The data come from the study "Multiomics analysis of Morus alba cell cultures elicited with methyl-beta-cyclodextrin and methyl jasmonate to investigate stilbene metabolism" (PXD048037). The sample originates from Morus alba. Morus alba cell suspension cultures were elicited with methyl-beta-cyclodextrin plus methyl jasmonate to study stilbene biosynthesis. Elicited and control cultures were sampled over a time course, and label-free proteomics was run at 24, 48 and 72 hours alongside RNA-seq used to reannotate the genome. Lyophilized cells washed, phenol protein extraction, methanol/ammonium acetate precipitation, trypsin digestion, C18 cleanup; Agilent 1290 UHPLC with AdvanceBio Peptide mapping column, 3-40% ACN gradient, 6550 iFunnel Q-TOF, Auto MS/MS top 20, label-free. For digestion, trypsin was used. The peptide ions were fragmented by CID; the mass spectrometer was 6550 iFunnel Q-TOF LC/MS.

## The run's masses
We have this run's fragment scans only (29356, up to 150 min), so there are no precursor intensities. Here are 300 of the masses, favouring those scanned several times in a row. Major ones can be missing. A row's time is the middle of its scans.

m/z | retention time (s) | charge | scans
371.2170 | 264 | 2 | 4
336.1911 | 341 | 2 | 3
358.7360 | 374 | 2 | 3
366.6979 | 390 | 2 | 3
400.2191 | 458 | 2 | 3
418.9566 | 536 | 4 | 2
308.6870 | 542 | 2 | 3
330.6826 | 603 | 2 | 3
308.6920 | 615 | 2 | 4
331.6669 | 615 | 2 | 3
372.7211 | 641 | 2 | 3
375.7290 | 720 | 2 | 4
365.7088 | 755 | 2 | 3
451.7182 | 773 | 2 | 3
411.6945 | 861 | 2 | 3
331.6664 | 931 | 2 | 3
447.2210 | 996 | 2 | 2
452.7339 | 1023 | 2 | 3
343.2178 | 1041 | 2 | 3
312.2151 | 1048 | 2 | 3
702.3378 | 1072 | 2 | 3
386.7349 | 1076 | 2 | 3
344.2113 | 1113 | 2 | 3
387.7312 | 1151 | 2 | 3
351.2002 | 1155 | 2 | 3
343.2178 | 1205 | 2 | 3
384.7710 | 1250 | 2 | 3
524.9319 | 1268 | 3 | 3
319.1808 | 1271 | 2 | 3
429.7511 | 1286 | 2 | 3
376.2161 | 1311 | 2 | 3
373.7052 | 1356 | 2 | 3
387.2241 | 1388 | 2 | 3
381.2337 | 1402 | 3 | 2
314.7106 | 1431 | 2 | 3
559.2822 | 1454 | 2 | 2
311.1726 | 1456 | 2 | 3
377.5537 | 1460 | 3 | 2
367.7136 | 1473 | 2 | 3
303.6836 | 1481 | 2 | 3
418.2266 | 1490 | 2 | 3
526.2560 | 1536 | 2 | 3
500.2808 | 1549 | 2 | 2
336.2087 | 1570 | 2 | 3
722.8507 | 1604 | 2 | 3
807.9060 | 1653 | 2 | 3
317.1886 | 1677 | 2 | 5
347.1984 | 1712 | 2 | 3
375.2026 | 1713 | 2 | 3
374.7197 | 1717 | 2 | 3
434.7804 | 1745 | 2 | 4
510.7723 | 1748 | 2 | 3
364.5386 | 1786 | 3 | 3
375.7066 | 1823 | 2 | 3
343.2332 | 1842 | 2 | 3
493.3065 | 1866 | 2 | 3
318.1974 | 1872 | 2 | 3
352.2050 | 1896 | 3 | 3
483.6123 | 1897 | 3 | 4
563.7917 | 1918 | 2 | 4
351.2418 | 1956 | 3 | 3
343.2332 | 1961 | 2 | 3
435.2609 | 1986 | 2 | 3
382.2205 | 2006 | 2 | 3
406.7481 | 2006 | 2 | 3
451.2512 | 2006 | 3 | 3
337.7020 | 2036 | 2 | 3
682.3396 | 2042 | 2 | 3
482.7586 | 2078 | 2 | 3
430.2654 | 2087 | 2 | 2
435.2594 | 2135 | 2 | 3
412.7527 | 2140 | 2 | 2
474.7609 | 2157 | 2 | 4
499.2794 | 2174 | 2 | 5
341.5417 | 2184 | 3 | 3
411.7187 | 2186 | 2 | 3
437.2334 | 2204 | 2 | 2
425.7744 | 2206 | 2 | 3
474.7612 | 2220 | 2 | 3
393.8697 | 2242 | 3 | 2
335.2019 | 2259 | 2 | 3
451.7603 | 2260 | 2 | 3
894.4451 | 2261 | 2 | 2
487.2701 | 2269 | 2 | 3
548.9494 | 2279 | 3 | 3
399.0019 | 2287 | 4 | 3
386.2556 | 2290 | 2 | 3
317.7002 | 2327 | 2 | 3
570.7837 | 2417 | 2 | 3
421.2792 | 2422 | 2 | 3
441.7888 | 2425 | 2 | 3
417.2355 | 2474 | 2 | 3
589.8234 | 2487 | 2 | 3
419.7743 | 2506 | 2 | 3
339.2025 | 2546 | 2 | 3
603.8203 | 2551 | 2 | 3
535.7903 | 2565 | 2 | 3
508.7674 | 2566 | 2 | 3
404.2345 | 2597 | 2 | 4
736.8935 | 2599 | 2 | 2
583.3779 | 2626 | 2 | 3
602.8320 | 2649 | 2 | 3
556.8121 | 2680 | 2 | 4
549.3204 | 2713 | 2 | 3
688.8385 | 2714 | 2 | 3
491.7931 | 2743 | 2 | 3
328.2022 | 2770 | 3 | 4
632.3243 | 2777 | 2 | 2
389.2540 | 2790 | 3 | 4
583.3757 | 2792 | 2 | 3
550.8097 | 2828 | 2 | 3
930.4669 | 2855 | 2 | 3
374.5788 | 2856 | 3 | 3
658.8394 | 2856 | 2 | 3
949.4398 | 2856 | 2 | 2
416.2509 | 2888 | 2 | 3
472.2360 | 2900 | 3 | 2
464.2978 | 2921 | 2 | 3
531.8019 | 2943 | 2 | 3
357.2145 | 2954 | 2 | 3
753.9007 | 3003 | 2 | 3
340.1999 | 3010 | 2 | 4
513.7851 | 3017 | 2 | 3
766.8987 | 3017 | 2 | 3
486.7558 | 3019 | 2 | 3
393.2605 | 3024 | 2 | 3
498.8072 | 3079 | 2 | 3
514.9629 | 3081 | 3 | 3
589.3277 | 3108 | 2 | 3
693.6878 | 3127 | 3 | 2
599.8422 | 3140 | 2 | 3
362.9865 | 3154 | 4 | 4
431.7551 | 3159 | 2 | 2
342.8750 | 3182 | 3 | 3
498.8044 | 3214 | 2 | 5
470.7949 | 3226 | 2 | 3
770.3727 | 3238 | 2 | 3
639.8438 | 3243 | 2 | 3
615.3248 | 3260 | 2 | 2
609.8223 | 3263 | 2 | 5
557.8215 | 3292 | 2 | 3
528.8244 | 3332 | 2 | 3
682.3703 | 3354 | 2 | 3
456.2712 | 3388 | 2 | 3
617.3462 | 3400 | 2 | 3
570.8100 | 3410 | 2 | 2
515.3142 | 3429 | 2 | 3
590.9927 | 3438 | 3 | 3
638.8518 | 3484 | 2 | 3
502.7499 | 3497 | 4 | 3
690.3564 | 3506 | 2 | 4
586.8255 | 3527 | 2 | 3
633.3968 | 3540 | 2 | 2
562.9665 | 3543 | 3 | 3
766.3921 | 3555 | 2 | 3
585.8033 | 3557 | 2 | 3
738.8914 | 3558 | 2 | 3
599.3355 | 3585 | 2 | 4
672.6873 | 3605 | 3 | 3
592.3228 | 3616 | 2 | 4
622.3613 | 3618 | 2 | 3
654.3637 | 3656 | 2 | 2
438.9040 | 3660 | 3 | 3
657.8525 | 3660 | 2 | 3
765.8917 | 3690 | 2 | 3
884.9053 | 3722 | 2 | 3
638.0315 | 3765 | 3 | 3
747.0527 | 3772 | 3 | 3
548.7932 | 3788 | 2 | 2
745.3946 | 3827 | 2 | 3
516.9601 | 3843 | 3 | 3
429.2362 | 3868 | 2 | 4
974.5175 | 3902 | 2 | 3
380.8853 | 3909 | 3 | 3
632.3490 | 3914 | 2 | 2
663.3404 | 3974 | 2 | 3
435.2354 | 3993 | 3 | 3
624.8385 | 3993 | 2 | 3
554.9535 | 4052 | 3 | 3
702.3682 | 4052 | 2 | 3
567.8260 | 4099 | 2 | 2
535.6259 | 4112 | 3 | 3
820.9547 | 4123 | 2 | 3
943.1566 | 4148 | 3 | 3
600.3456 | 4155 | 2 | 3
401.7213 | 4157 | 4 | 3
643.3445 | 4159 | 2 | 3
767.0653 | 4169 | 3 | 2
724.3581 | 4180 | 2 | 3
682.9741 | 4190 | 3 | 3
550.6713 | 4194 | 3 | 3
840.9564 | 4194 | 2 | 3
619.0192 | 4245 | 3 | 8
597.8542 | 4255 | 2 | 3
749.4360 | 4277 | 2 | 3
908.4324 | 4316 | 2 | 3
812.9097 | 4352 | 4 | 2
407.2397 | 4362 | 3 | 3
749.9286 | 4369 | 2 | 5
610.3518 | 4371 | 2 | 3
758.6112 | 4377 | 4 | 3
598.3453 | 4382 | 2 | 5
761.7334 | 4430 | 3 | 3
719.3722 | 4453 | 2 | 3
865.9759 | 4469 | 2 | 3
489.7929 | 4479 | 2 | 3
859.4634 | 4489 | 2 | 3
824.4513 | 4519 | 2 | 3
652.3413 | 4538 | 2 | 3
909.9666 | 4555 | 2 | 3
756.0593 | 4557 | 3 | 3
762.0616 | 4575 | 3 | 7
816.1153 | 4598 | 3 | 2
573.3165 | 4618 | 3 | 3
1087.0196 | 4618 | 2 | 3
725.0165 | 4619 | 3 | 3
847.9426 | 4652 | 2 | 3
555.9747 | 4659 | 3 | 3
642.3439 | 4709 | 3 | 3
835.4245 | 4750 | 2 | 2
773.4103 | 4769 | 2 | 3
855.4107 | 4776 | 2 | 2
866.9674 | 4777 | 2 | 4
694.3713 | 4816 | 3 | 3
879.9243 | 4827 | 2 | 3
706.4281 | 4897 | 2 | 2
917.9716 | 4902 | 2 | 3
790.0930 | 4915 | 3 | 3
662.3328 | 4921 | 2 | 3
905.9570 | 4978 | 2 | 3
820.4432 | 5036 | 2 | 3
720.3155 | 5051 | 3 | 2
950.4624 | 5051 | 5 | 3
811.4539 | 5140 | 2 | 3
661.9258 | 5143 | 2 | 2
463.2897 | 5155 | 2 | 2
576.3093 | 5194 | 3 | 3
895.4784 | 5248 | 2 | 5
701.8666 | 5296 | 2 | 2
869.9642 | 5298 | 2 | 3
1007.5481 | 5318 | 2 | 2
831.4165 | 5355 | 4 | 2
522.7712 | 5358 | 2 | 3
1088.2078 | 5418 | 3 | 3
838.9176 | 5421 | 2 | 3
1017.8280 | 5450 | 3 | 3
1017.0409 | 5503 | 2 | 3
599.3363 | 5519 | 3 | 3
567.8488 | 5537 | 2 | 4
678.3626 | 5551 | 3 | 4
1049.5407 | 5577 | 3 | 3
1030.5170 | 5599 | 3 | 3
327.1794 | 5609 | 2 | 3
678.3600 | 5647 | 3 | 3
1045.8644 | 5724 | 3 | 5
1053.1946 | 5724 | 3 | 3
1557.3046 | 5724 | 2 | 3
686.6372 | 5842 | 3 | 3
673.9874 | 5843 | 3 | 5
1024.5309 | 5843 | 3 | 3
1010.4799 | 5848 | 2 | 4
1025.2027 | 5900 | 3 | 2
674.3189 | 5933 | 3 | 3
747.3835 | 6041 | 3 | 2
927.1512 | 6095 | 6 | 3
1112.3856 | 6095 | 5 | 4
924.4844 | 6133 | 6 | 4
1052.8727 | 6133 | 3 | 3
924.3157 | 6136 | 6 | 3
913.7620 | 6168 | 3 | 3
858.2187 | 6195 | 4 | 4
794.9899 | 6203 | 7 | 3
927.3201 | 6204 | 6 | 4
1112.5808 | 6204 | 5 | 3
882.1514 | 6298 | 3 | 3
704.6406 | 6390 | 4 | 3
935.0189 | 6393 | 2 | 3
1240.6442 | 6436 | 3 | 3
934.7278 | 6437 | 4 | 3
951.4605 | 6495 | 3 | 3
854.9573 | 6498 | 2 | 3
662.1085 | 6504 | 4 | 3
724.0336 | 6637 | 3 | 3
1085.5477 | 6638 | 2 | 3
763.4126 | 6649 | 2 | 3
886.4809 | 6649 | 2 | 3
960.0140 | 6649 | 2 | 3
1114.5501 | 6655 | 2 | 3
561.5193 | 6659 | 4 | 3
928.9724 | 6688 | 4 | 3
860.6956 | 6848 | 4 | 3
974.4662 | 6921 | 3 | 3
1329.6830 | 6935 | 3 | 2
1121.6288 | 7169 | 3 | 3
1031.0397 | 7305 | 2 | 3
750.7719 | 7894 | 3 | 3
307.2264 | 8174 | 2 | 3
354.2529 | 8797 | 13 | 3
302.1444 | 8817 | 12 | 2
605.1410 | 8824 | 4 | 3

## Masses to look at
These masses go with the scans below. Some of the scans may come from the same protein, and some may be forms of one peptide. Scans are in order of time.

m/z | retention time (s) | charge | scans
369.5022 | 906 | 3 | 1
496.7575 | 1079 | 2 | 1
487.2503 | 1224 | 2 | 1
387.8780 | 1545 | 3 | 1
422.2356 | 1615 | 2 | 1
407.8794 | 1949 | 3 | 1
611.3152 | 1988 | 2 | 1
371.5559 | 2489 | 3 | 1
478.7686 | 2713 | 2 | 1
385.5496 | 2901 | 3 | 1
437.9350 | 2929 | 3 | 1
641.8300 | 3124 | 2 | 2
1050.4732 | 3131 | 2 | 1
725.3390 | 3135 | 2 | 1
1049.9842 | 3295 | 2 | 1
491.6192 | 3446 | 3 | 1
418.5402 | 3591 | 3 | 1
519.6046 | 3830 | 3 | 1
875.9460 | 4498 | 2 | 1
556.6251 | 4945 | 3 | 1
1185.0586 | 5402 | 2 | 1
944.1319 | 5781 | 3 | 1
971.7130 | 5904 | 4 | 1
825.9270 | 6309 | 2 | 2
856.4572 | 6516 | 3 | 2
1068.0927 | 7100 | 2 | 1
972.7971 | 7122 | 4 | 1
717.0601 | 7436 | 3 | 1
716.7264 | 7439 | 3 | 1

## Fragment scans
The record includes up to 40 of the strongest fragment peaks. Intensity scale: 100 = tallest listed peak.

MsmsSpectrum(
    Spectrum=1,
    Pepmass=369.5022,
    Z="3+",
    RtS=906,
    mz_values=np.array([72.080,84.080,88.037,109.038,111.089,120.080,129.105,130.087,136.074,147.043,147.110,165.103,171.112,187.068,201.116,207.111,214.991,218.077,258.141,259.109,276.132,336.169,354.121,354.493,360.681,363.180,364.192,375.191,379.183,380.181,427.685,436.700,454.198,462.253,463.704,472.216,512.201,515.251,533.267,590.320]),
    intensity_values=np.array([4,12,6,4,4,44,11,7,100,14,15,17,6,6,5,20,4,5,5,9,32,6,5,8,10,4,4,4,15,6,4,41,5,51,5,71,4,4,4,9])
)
Plausible peptides:
  YADSHEWAK (prob. 0.99)
Protein: Glycine cleavage system H protein (L484_009633, W9RF35, Morus notabilis)
Identified fragments: immonium Y 136.074; y8^2 472.216; y7^2 436.700; a2 207.111; y1 147.110; y6^2 379.183; immonium K-NH3 84.080; y1-NH3 130.087; immonium D 88.037; y8-NH3^2 463.704; y7-H2O^2 427.685; y4-H2O 515.251; y4 533.267

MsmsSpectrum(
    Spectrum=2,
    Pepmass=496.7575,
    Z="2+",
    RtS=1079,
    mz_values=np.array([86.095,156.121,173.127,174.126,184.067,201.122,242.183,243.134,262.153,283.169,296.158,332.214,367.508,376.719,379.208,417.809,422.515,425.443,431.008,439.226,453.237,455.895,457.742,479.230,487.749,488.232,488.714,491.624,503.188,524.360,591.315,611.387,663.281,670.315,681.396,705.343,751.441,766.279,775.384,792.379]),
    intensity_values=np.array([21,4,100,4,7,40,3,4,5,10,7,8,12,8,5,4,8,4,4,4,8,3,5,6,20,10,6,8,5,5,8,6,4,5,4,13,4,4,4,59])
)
Plausible peptides:
  SISNDTLSR (prob. 0.90)
Protein: 65-kDa microtubule-associated protein 1 (L484_012448, W9R8X5, Morus notabilis)
Identified fragments: a2 173.127; y7 792.379; b2 201.122; immonium L/I 86.095; prec-H2O^2 487.749; y6 705.343; prec-NH3^2 488.232; y8^2 453.237; y5 591.315; y5^2 296.158; y2 262.153

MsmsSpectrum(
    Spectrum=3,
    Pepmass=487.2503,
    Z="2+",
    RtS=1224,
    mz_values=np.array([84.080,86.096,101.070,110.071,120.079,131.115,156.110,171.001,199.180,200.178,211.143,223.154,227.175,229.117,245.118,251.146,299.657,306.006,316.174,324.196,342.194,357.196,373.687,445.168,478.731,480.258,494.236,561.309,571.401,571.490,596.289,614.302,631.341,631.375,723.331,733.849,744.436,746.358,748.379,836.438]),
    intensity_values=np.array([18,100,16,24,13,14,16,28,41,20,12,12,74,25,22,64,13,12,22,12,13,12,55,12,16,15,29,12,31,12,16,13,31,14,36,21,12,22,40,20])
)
Plausible peptides:
  HLQDAFSR (prob. 0.90)
Protein: Glycine-rich RNA-binding, abscisic acid-inducible protein (L484_022564, W9R877, Morus notabilis)
Identified fragments: immonium L/I 86.096; b2 251.146; y6 723.331; b4 494.236; immonium H 110.071; y7 836.438; immonium Q 101.070; prec-NH3^2 478.731; y4 480.258; immonium F 120.079; a2 223.154

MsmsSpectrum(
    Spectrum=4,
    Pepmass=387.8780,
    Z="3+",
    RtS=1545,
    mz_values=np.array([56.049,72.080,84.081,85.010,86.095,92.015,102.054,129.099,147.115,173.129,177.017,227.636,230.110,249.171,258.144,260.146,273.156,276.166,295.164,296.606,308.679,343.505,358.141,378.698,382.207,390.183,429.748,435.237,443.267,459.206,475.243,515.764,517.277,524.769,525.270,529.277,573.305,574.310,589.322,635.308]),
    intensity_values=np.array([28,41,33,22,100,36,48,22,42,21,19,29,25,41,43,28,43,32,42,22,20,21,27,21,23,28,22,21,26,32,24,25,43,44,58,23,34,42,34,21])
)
Plausible peptides: unknown

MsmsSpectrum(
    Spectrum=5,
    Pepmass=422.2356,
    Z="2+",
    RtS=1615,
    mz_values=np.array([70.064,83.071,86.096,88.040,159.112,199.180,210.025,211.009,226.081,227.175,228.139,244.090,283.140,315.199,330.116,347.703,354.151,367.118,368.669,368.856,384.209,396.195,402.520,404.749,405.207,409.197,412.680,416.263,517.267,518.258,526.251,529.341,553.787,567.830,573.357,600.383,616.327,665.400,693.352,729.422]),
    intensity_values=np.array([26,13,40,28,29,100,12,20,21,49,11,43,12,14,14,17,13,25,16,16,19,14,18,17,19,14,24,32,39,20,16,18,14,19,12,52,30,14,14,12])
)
Plausible peptides:
  NEALQLR (prob. 0.90)
Protein: Protein FLX-like 3 (L484_004540, W9SJA0, Morus notabilis)
Identified fragments: y5 600.383; b2 244.090; immonium L/I 86.096; y3 416.263; b2-H2O 226.081; y4 529.341; y6 729.422

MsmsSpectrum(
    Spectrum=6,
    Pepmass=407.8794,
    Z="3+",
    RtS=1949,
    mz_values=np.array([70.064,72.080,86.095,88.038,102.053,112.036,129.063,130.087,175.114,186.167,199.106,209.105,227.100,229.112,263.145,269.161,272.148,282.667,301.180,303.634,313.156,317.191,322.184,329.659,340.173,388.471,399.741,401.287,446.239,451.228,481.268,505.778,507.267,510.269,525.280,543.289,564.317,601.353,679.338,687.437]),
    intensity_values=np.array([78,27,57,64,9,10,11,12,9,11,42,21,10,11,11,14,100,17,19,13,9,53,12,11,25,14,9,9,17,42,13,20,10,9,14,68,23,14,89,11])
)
Plausible peptides:
  AHIEIDPEAAR (prob. 0.99)
Protein: 65-kDa microtubule-associated protein 1 (L484_012448, W9R8X5, Morus notabilis)
Identified fragments: y5^2 272.148; b6 679.338; immonium P 70.064; y5 543.289; immonium D 88.038; immonium L/I 86.095; y3 317.191; b4 451.228; b6^2 340.173; b5 564.317; b2 209.105; y4 446.239; y5-H2O 525.280; b3 322.184; y6^2 329.659; y5-H2O^2 263.145; y9^2 507.267; immonium E 102.053

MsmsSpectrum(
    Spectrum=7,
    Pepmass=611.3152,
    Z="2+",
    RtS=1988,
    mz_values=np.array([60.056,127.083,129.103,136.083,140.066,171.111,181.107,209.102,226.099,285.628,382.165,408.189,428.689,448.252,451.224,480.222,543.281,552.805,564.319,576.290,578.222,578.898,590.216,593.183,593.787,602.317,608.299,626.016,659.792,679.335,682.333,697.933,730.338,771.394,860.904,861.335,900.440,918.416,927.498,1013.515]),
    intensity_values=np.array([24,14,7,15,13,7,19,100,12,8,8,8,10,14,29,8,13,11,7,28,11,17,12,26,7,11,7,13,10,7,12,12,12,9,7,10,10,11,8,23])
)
Same neutral mass as scan 6, at another charge. Shared peaks include that scan's b2, b4, b5, b6 and y5.
Plausible peptides:
  AHIEIDPEAAR (prob. 0.99)
Protein: 65-kDa microtubule-associated protein 1 (L484_012448, W9R8X5, Morus notabilis)
Identified fragments: b2 209.102; b4 451.224; y9 1013.515; a2 181.107; y5 543.281; prec-H2O^2 602.317; y8 900.440; y7 771.394; b6 679.335; b5 564.319

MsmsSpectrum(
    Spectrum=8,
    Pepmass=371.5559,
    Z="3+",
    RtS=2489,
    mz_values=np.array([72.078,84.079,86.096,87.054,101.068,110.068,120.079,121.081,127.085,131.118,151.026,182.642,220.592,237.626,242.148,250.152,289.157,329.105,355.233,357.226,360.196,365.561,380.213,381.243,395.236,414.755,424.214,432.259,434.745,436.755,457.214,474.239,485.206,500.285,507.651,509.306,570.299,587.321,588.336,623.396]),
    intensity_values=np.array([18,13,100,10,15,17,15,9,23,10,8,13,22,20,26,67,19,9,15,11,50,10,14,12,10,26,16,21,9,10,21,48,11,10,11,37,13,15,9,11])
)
Plausible peptides:
  LQIK(+43.01)LNANR (prob. 0.90)
Protein: Small nuclear ribonucleoprotein G (L484_019147, W9RGQ3, Morus notabilis)
Identified fragments: immonium L/I 86.096; y3 360.196; y4 474.239; b4-NH3 509.306; b2 242.148; y4-NH3 457.214; y4^2 237.626; y2 289.157; b3 355.233; y5 587.321; y5-NH3 570.299; y8^2 500.285; immonium N 87.054

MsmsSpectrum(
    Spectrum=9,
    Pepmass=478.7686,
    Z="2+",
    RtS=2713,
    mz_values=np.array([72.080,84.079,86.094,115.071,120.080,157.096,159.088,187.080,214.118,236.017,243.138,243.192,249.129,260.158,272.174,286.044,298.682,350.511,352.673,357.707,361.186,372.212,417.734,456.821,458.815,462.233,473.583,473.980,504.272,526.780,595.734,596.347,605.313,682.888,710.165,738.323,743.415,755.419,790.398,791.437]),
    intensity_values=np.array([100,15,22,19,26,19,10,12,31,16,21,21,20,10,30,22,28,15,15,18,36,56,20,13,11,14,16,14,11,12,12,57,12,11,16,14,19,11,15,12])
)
Plausible peptides:
  VNFPQVPR (prob. 0.85)
Protein: 33 kDa ribonucleoprotein (L484_016914, W9S3N0, Morus notabilis)
Identified fragments: immonium V 72.080; y5 596.347; y6^2 372.212; b3 361.186; b2 214.118; y2 272.174; y5^2 298.682; immonium F 120.080; y6 743.415

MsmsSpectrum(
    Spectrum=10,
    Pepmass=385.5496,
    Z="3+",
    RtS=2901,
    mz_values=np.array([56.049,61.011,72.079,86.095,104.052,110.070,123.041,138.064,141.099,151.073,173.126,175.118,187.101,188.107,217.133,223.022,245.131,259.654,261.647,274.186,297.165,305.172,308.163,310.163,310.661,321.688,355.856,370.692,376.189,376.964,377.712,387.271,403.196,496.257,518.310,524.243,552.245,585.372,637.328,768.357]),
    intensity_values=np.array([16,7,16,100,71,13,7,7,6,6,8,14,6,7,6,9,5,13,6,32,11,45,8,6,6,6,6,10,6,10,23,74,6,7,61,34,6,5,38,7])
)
Plausible peptides:
  SLHDAIMIVR (prob. 0.99)
Protein: T-complex protein 1 subunit eta (L484_018697, W9S7B2, Morus notabilis)
Identified fragments: immonium L/I 86.095; y3 387.271; immonium M 104.052; y4 518.310; b6 637.328; b5 524.243; y2 274.186; immonium V 72.079; y1 175.118; immonium H 110.070; a2 173.126; b6-H2O^2 310.163; internal IM 245.131

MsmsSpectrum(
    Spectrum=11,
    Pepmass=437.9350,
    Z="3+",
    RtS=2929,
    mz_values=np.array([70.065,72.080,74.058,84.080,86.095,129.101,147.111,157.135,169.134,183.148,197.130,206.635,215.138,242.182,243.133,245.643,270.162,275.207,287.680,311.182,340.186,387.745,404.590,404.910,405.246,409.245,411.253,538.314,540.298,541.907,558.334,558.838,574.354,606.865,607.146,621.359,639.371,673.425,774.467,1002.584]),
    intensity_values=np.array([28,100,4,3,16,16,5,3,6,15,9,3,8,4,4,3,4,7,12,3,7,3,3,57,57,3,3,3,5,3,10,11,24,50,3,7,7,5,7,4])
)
Plausible peptides:
  IPVTEVEIKRK (prob. 0.80)
Protein: Breast carcinoma-amplified sequence 3 (L484_020673, W9SH94, Morus notabilis), if the peptide is right
Identified fragments: immonium V 72.080; immonium P 70.065; immonium L/I 86.095; y1-H2O 129.101; a2 183.148; internal EI-CO 215.138; b6-H2O 621.359; b6 639.371; y5 673.425; b5 540.298; y1 147.111; internal IK 242.182; y8 1002.584; y1^2 74.058; internal EI 243.133; b4 411.253; immonium K-NH3 84.080

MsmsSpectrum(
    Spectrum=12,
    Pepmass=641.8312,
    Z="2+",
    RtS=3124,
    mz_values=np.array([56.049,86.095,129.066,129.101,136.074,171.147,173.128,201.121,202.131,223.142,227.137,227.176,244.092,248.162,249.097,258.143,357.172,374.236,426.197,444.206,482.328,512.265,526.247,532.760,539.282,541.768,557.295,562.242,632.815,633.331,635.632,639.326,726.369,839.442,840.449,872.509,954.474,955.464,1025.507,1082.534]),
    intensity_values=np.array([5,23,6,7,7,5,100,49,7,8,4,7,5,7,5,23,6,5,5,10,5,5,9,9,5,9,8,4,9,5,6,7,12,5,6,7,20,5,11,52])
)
Plausible peptides:
  SLGADLSIDYTK (prob. 0.99)
Protein: Quinone oxidoreductase-like protein (L484_020498, W9SPT9, Morus notabilis)
Identified fragments: a2 173.128; y10 1082.534; b2 201.121; immonium L/I 86.095; b3 258.143; y8 954.474; y6 726.369; y9 1025.507; b5 444.206; y10^2 541.768; prec-H2O^2 632.815; y10-H2O^2 532.760; y4 526.247; b6 557.295; y1-H2O 129.101; y5 639.326; immonium Y 136.074; y2 248.162; internal GA 129.066; y7 iso1 840.449; internal LGAD 357.172; y7 839.442; internal GAD 244.092; b6-H2O 539.282; b5-H2O 426.197

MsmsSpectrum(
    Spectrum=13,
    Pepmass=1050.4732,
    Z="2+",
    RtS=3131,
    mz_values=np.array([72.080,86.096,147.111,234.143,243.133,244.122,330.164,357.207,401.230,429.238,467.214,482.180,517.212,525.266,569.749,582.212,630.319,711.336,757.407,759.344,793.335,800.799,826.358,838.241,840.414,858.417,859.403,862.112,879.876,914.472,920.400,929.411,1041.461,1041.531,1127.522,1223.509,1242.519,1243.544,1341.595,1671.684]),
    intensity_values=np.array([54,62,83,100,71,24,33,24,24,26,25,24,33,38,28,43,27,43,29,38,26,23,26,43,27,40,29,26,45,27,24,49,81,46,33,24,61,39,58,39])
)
Plausible peptides:
  LEVSSGGEVN(+0.98)GLMDADQYSK (prob. 0.80)
Protein: Glycine cleavage system H protein (L484_009633, W9RF35, Morus notabilis), if the peptide is right
Identified fragments: y2 234.143; y1 147.111; prec-H2O^2 1041.461; b2 243.133; immonium L/I 86.096; y11 1242.519; y12 1341.595; immonium V 72.080; y18^2 929.411; y17^2 879.876; y6 711.336; b9 858.417; y16 1671.684; b8 759.344; y4 525.266; y10 1127.522; b9-H2O 840.414; b7 630.319; y7 826.358; b4 429.238; y18-H2O^2 920.400

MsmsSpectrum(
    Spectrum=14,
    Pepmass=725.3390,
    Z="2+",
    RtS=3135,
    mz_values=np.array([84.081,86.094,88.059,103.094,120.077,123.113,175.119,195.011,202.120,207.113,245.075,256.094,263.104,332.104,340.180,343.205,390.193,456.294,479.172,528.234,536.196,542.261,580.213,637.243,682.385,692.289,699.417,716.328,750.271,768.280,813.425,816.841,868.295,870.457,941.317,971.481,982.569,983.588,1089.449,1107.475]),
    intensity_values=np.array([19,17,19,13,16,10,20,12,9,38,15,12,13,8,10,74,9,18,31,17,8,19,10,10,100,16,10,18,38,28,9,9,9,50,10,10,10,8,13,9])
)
Plausible peptides:
  SFDETGMPEIPAR (prob. 0.99)
Protein: Subtilisin-like protease (L484_027403, W9R6D5, Morus notabilis)
Identified fragments: y6 682.385; y3 343.205; y8 870.457; a2 207.113; b7-H2O 750.271; b4 479.172; b7 768.280; y1 175.119; y10-NH3^2 542.261; y4 456.294; prec-H2O^2 716.328; immonium L/I 86.094; internal DE 245.075; b10-H2O 1089.449; b5 580.213; b6 637.243; y9 971.481; b10 1107.475; y7 813.425

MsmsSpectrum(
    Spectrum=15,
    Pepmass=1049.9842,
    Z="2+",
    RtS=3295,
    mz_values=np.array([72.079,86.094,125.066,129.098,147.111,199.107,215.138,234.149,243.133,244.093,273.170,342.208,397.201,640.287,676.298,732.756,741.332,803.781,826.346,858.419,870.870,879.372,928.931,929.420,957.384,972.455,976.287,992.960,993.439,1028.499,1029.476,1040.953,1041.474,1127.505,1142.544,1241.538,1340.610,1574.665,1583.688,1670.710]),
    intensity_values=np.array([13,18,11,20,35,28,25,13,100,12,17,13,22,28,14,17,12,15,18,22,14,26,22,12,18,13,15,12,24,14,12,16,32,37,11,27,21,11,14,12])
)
Plausible peptides:
  LEVSSGGEVNGLMDADQYSK (prob. 0.99)
Protein: Glycine cleavage system H protein (L484_009633, W9RF35, Morus notabilis)
Identified fragments: b2 243.133; y10 1127.505; y1 147.111; prec-NH3^2 1041.474; y5 640.287; y11 1241.538; y17^2 879.372; a2 215.138; y19^2 993.439; y3 397.201; y18^2 928.931; b9 858.419; y12 1340.610; immonium L/I 86.094; y7 826.346; y8 957.384; prec-H2O^2 1040.953; y17-NH3^2 870.870; y15 1583.688; b3 342.208; y2 234.149; immonium V 72.079; b10 972.455; b8-H2O 741.332; y16 1670.710; b11 1029.476; b12 1142.544; b16 1574.665

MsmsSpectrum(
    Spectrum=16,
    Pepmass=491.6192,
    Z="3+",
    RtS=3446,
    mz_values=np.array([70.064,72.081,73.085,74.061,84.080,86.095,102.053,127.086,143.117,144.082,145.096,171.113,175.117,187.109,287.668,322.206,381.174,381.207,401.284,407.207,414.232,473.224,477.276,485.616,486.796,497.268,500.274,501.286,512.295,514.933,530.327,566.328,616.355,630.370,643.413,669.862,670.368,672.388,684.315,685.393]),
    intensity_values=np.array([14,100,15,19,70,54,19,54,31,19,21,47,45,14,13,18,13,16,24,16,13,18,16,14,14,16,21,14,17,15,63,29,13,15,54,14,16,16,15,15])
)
Plausible peptides:
  VAATASTGK(+43.01)LELLR (prob. 0.85)
Protein: Quinone oxidoreductase-like protein (L484_020498, W9SPT9, Morus notabilis)
Identified fragments: immonium V 72.081; y4 530.327; immonium L/I 86.095; y5 643.413; b2 171.113; y1 175.117; a2 143.117; y3 401.284; immonium E 102.053; immonium T 74.061; y5^2 322.206; b9-NH3^2 407.207; immonium V iso1 73.085; prec-H2O^3 485.616; y8^2 486.796; b5 414.232; y11^2 616.355

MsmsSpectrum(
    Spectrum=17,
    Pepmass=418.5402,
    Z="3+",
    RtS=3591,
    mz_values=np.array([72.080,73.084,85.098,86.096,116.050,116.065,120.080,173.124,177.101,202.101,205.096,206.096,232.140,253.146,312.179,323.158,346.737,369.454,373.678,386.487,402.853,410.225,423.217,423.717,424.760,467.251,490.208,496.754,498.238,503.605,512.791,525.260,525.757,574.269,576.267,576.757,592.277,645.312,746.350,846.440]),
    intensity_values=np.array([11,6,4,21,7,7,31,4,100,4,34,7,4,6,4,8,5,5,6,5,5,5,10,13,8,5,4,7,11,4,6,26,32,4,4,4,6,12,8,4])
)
Plausible peptides:
  GFGFVTFADHR (prob. 0.99)
Protein: Glycine-rich RNA-binding, abscisic acid-inducible protein (L484_022564, W9R877, Morus notabilis)
Identified fragments: a2 177.101; b2 205.096; y9^2 iso1 525.757; immonium F 120.080; y9^2 525.260; y5 645.312; y4 498.238; immonium V 72.080; y7^2 423.217; y6 746.350; y5^2 323.158; y8^2 496.754; y6^2 373.678; y2 312.179

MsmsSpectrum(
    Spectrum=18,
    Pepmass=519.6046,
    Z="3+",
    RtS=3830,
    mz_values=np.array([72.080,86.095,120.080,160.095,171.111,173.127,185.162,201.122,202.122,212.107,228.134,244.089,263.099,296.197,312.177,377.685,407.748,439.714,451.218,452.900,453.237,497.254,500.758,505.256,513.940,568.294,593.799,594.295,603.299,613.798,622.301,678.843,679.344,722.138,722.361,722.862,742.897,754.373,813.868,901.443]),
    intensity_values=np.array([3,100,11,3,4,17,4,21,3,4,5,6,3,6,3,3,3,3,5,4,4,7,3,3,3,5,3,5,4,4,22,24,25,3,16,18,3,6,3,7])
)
Plausible peptides:
  LSLGGEVFWAGQHR (prob. 0.99)
Protein: Mitochondrial import receptor subunit TOM40-1-like protein (L484_021734, W9RWE4, Morus notabilis)
Identified fragments: immonium L/I 86.095; y12^2 iso1 679.344; y12^2 678.843; y11^2 622.301; b2 201.122; y13^2 iso1 722.862; a2 173.127; y13^2 722.361; immonium F 120.080; y4 497.254; y7 901.443; b3-H2O 296.197; y6 754.373; y5 568.294; y7^2 451.218; internal LGG 228.134; y12^3 iso1 453.237; internal LG 171.111; y3-NH3^2 212.107; y12^3 452.900; y11-NH3^2 613.798; immonium V 72.080; y8^2 500.758; y2 312.177; y6^2 377.685; y10^2 593.799

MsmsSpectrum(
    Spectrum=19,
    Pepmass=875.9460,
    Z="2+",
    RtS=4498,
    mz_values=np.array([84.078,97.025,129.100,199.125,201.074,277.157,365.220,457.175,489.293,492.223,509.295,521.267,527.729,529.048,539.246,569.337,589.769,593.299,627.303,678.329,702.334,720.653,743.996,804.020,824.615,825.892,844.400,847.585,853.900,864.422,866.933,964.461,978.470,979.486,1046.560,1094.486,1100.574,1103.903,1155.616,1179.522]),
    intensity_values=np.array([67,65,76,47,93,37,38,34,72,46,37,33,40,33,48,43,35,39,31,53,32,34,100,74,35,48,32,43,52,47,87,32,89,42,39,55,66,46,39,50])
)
Plausible peptides:
  EALMSLKPELFEGMR (prob. 0.60)
Protein: Mitochondrial import receptor subunit TOM40-1-like protein (L484_021734, W9RWE4, Morus notabilis), if the peptide is right
Identified fragments: y8 978.470; prec-H2O^2 866.933; y4 492.223

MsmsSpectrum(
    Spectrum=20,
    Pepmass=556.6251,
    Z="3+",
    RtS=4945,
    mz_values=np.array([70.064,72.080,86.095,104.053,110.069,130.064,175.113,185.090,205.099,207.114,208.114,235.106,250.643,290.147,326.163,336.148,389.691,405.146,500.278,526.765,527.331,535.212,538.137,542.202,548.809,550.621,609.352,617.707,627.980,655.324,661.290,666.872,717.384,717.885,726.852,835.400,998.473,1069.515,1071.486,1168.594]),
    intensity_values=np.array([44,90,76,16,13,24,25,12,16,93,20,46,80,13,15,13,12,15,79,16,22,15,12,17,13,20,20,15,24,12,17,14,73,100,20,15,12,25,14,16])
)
Plausible peptides: no confident match

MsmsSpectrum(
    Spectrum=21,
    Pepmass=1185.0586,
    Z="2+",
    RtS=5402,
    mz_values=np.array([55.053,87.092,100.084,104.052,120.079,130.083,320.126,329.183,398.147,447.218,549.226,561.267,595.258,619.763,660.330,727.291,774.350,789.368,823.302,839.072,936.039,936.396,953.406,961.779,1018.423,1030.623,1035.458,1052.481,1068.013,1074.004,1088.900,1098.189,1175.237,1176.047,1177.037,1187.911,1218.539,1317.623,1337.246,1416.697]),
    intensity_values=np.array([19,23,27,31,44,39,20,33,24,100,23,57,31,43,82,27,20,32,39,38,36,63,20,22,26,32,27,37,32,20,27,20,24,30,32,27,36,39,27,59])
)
Plausible peptides:
  GFDQFMNLVVDNTVEVNGNEK (prob. 0.90)
Protein: Small nuclear ribonucleoprotein G (L484_019147, W9RGQ3, Morus notabilis)
Identified fragments: y4 447.218; y6 660.330; b8-NH3 936.396; y13 1416.697; y5 561.267; immonium F 120.079; b7-NH3 823.302; y12 1317.623; b9 1052.481; y11 1218.539; y7 789.368; immonium M 104.052; b5 595.258; prec-H2O^2 1176.047; b9-NH3 1035.458; b8 953.406; y19-H2O^2 1074.004; b3 320.126

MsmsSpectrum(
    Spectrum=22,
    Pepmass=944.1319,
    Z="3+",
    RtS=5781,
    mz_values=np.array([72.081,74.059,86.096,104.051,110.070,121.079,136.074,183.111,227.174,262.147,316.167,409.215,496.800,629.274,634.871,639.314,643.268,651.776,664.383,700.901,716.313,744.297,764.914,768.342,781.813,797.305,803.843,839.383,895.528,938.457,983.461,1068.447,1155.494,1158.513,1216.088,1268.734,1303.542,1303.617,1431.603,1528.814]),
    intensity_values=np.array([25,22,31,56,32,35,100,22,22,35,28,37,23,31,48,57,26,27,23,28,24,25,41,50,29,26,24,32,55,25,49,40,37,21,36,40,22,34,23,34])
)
Plausible peptides:
  LVLYHGVLPIYMEFSNDAEETFSR (prob. 0.98)
Protein: Pyruvate kinase (L484_023313, W9RWF7, Morus notabilis)
Identified fragments: immonium Y 136.074; y5 639.314; immonium M 104.051; b8 895.528; y6 768.342; b11^2 634.871; b13^2 764.914; y9 1068.447; b11 1268.734; y3 409.215; y10 1155.494; y2 262.147; b13 1528.814; y7 839.383; immonium H 110.070; immonium L/I 86.096; y13^2 781.813; y11^2 651.776; y11-NH3^2 643.268; immonium V 72.081; prec-NH3^3 938.457; y12^2 716.313; y12 1431.603; b9^2 496.800; immonium T 74.059

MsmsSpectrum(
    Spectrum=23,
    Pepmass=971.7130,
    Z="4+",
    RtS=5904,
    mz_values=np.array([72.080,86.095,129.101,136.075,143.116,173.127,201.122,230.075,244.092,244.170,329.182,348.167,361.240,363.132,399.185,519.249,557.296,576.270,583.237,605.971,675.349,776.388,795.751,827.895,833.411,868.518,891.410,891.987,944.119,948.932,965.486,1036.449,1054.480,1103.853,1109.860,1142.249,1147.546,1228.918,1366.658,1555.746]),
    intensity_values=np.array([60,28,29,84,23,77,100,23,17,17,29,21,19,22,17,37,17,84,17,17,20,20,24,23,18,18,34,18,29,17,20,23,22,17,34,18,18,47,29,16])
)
Plausible peptides:
  SLGADLSIDYTKENFEELSEKFDVVYDTVGQSER (prob. 0.90)
Protein: Quinone oxidoreductase-like protein (L484_020498, W9SPT9, Morus notabilis)
Identified fragments: b2 201.122; immonium Y 136.075; y5 576.270; a2 173.127; immonium V 72.080; y4 519.249; y28^3 1109.860; y8 891.410; b4 329.182; b25^3 944.119; immonium L/I 86.095; b15^2 827.895; y9-H2O 1036.449; y9 1054.480; y6 675.349; y7 776.388; y29^3 1147.546; internal EN 244.092; b6 557.296

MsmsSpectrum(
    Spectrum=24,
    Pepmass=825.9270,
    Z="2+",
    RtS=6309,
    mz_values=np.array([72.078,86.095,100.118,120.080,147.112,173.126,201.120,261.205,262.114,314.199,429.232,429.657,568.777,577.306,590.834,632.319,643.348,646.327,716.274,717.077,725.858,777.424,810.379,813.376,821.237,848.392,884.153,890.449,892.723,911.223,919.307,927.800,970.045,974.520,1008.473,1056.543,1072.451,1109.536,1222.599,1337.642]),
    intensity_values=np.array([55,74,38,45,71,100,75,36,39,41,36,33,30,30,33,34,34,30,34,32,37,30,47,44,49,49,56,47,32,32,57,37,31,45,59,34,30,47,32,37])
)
Plausible peptides:
  SLLDLTCQTVADMIK (prob. 0.99)
Protein: a variant or close relative of SKP1-like protein (L484_026638, W9T0P4, Morus notabilis)
Identified fragments: a2 173.126; b2 201.120; immonium L/I 86.095; y1 147.112; y9 1008.473; immonium V 72.078; y10 1109.536; y13^2 725.858; y12 1337.642; b4 429.232; b10-H2O 1056.543; y11 1222.599; y7 777.424; y5 577.306

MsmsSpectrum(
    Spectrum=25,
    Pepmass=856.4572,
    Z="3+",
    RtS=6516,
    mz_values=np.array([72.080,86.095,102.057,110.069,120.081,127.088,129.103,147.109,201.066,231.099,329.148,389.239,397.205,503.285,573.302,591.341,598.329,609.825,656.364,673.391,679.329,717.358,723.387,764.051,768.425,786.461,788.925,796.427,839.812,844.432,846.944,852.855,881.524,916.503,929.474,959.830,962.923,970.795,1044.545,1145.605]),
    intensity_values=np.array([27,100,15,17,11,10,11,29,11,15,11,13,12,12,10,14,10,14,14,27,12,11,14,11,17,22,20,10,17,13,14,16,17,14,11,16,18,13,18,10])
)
Plausible peptides: no peptide assigned

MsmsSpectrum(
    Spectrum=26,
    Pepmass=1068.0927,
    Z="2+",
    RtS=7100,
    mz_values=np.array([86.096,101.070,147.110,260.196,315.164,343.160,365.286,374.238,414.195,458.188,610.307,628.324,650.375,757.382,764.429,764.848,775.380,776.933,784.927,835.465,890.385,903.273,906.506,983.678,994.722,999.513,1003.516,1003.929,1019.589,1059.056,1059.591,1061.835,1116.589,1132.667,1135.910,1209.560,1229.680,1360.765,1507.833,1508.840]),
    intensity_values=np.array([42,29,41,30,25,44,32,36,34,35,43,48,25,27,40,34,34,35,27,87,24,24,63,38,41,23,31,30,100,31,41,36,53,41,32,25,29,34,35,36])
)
Plausible peptides:
  VDQATLFDLILAANYLNIK (prob. 0.99)
Protein: SKP1-like protein (L484_026638, W9T0P4, Morus notabilis)
Identified fragments: y9 1019.589; y7 835.465; y8 906.506; b10 1116.589; b6 628.324; b3 343.160; immonium L/I 86.096; y10 1132.667; prec-NH3^2 1059.591; y6 764.429; y3 374.238; y13 iso1 1508.840; y13 1507.833; y12 1360.765; b4 414.195; b9 1003.516; y2 260.196; b11 1229.680; immonium Q 101.070; b7-H2O 757.382; a3 315.164; y5 650.375

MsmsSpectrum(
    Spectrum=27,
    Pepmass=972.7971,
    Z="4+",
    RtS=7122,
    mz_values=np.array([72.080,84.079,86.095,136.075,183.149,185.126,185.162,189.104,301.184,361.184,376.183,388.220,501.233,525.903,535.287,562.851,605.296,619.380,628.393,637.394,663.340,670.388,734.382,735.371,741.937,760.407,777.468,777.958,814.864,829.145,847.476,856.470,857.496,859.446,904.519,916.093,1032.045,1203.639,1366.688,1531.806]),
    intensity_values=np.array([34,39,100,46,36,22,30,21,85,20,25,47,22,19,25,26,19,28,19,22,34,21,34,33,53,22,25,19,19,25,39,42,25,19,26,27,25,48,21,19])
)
Plausible peptides: not identified

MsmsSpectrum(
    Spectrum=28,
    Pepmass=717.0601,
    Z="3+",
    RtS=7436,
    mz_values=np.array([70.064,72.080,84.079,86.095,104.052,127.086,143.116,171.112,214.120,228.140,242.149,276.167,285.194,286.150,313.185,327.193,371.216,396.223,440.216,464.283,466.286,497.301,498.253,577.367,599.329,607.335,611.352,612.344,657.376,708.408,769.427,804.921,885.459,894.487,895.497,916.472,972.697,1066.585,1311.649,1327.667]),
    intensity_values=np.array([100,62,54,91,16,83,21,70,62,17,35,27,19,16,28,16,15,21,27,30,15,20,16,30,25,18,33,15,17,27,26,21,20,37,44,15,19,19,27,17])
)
Plausible peptides:
  VAAAALNP(+15.99)IDFK(+27.99)WMLGLFK (prob. 0.70)
  VAAAALNPIDFK(+27.99)W(+15.99)MLGLFK (prob. 0.10)
  VAAAALNPIDFK(+27.99)WM(+15.99)LGLFK (prob. 0.05)
Localization is not certain.
Protein: Quinone oxidoreductase-like protein (L484_020498, W9SPT9, Morus notabilis)
Identified fragments (best match): immonium P 70.064; immonium L/I 86.095; b2 171.112; immonium V 72.080; immonium K-NH3 84.079; y7 894.487; b3 242.149; b7 611.352; y4 464.283; y5 577.367; b4 313.185; y2-H2O 276.167; y6 708.408; y9^2 599.329; a2 143.116; b6 497.301; immonium M 104.052

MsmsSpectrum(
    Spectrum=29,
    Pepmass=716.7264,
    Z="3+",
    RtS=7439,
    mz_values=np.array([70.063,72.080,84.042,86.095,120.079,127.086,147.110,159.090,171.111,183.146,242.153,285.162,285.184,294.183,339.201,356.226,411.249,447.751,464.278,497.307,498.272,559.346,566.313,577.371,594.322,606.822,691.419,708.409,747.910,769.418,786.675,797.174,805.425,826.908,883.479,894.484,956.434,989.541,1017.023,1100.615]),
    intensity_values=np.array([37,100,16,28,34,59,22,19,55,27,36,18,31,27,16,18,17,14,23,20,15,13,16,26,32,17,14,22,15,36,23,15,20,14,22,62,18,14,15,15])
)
Plausible peptides:
  VAAAALNPIDFK(+43.01)WMLGLFK (prob. 0.85)
Protein: Quinone oxidoreductase-like protein (L484_020498, W9SPT9, Morus notabilis)
Identified fragments: immonium V 72.080; y7 894.484; b2 171.111; immonium P 70.063; b3 242.153; y12^2 769.418; immonium F 120.079; b7-NH3 594.322; immonium L/I 86.095; y2 294.183; y5 577.371; y4 464.278; b8 708.409; y1 147.110; b6 497.307; immonium W 159.090; y9^2 606.822; y7^2 447.751; y17^2 989.541

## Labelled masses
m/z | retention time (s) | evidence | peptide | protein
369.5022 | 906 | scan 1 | YADSHEWAK | Glycine cleavage system H protein (W9RF35)
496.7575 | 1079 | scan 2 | SISNDTLSR | 65-kDa microtubule-associated protein 1 (W9R8X5)
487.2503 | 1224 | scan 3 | HLQDAFSR | Glycine-rich RNA-binding, abscisic acid-inducible protein (W9R877)
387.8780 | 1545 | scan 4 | unknown | -
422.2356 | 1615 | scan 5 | NEALQLR | Protein FLX-like 3 (W9SJA0)
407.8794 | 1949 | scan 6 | AHIEIDPEAAR | 65-kDa microtubule-associated protein 1 (W9R8X5)
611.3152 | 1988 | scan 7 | AHIEIDPEAAR | 65-kDa microtubule-associated protein 1 (W9R8X5)
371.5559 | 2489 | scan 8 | LQIK(+43.01)LNANR | Small nuclear ribonucleoprotein G (W9RGQ3)
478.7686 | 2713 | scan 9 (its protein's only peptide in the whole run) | VNFPQVPR | 33 kDa ribonucleoprotein (W9S3N0) (rests on one peptide)
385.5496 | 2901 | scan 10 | SLHDAIMIVR | T-complex protein 1 subunit eta (W9S7B2)
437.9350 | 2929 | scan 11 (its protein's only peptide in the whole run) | IPVTEVEIKRK (uncertain) | Breast carcinoma-amplified sequence 3 (W9SH94), if the peptide is right (rests on one peptide)
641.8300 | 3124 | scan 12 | SLGADLSIDYTK | Quinone oxidoreductase-like protein (W9SPT9)
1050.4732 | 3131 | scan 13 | LEVSSGGEVN(+0.98)GLMDADQYSK (uncertain) | Glycine cleavage system H protein (W9RF35), if the peptide is right
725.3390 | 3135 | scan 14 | SFDETGMPEIPAR | Subtilisin-like protease (W9R6D5)
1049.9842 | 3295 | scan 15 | LEVSSGGEVNGLMDADQYSK | Glycine cleavage system H protein (W9RF35)
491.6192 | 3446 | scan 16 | VAATASTGK(+43.01)LELLR | Quinone oxidoreductase-like protein (W9SPT9)
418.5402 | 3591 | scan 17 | GFGFVTFADHR | Glycine-rich RNA-binding, abscisic acid-inducible protein (W9R877)
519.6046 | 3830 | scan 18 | LSLGGEVFWAGQHR | Mitochondrial import receptor subunit TOM40-1-like protein (W9RWE4)
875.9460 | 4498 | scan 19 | EALMSLKPELFEGMR (uncertain) | Mitochondrial import receptor subunit TOM40-1-like protein (W9RWE4), if the peptide is right
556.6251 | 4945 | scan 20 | unknown | -
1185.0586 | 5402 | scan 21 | GFDQFMNLVVDNTVEVNGNEK | Small nuclear ribonucleoprotein G (W9RGQ3)
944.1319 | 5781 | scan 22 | LVLYHGVLPIYMEFSNDAEETFSR | Pyruvate kinase (W9RWF7)
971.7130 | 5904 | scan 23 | SLGADLSIDYTKENFEELSEKFDVVYDTVGQSER | Quinone oxidoreductase-like protein (W9SPT9)
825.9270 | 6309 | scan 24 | SLLDLTCQTVADMIK | a variant or close relative of SKP1-like protein (W9T0P4)
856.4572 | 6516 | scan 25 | unknown | -
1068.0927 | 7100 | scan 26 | VDQATLFDLILAANYLNIK | SKP1-like protein (W9T0P4)
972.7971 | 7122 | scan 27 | unknown | -
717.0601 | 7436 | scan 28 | VAAAALNP(+15.99)IDFK(+27.99)WMLGLFK (site uncertain) | Quinone oxidoreductase-like protein (W9SPT9)
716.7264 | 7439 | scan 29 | VAAAALNPIDFK(+43.01)WMLGLFK | Quinone oxidoreductase-like protein (W9SPT9)

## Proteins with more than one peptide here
- Scans 1 and 15: 2 peptides of Glycine cleavage system H protein (L484_009633, W9RF35, Morus notabilis). These scans cover residues 33-41 and 127-146 of its 155 residues. Scan 13 may belong here too.
- Scans 2, 6 and 7: 2 peptides of 65-kDa microtubule-associated protein 1 (L484_012448, W9R8X5, Morus notabilis). These scans cover residues 321-329 and 433-443 of its 679 residues.
- Scans 3 and 17: 2 peptides of Glycine-rich RNA-binding, abscisic acid-inducible protein (L484_022564, W9R877, Morus notabilis). These scans cover residues 22-29 and 49-59 of its 272 residues.
- Scans 8 and 21: 2 peptides of Small nuclear ribonucleoprotein G (L484_019147, W9RGQ3, Morus notabilis). These scans cover residues 18-26 and 34-54 of its 79 residues.
- Scans 12, 16, 23, 28 and 29: 4 peptides of Quinone oxidoreductase-like protein (L484_020498, W9SPT9, Morus notabilis). These scans cover residues 43-61 and 186-233 of its 318 residues.
- Scans 24 and 26: 2 peptides of SKP1-like protein (L484_026638, W9T0P4, Morus notabilis) or of its close relatives.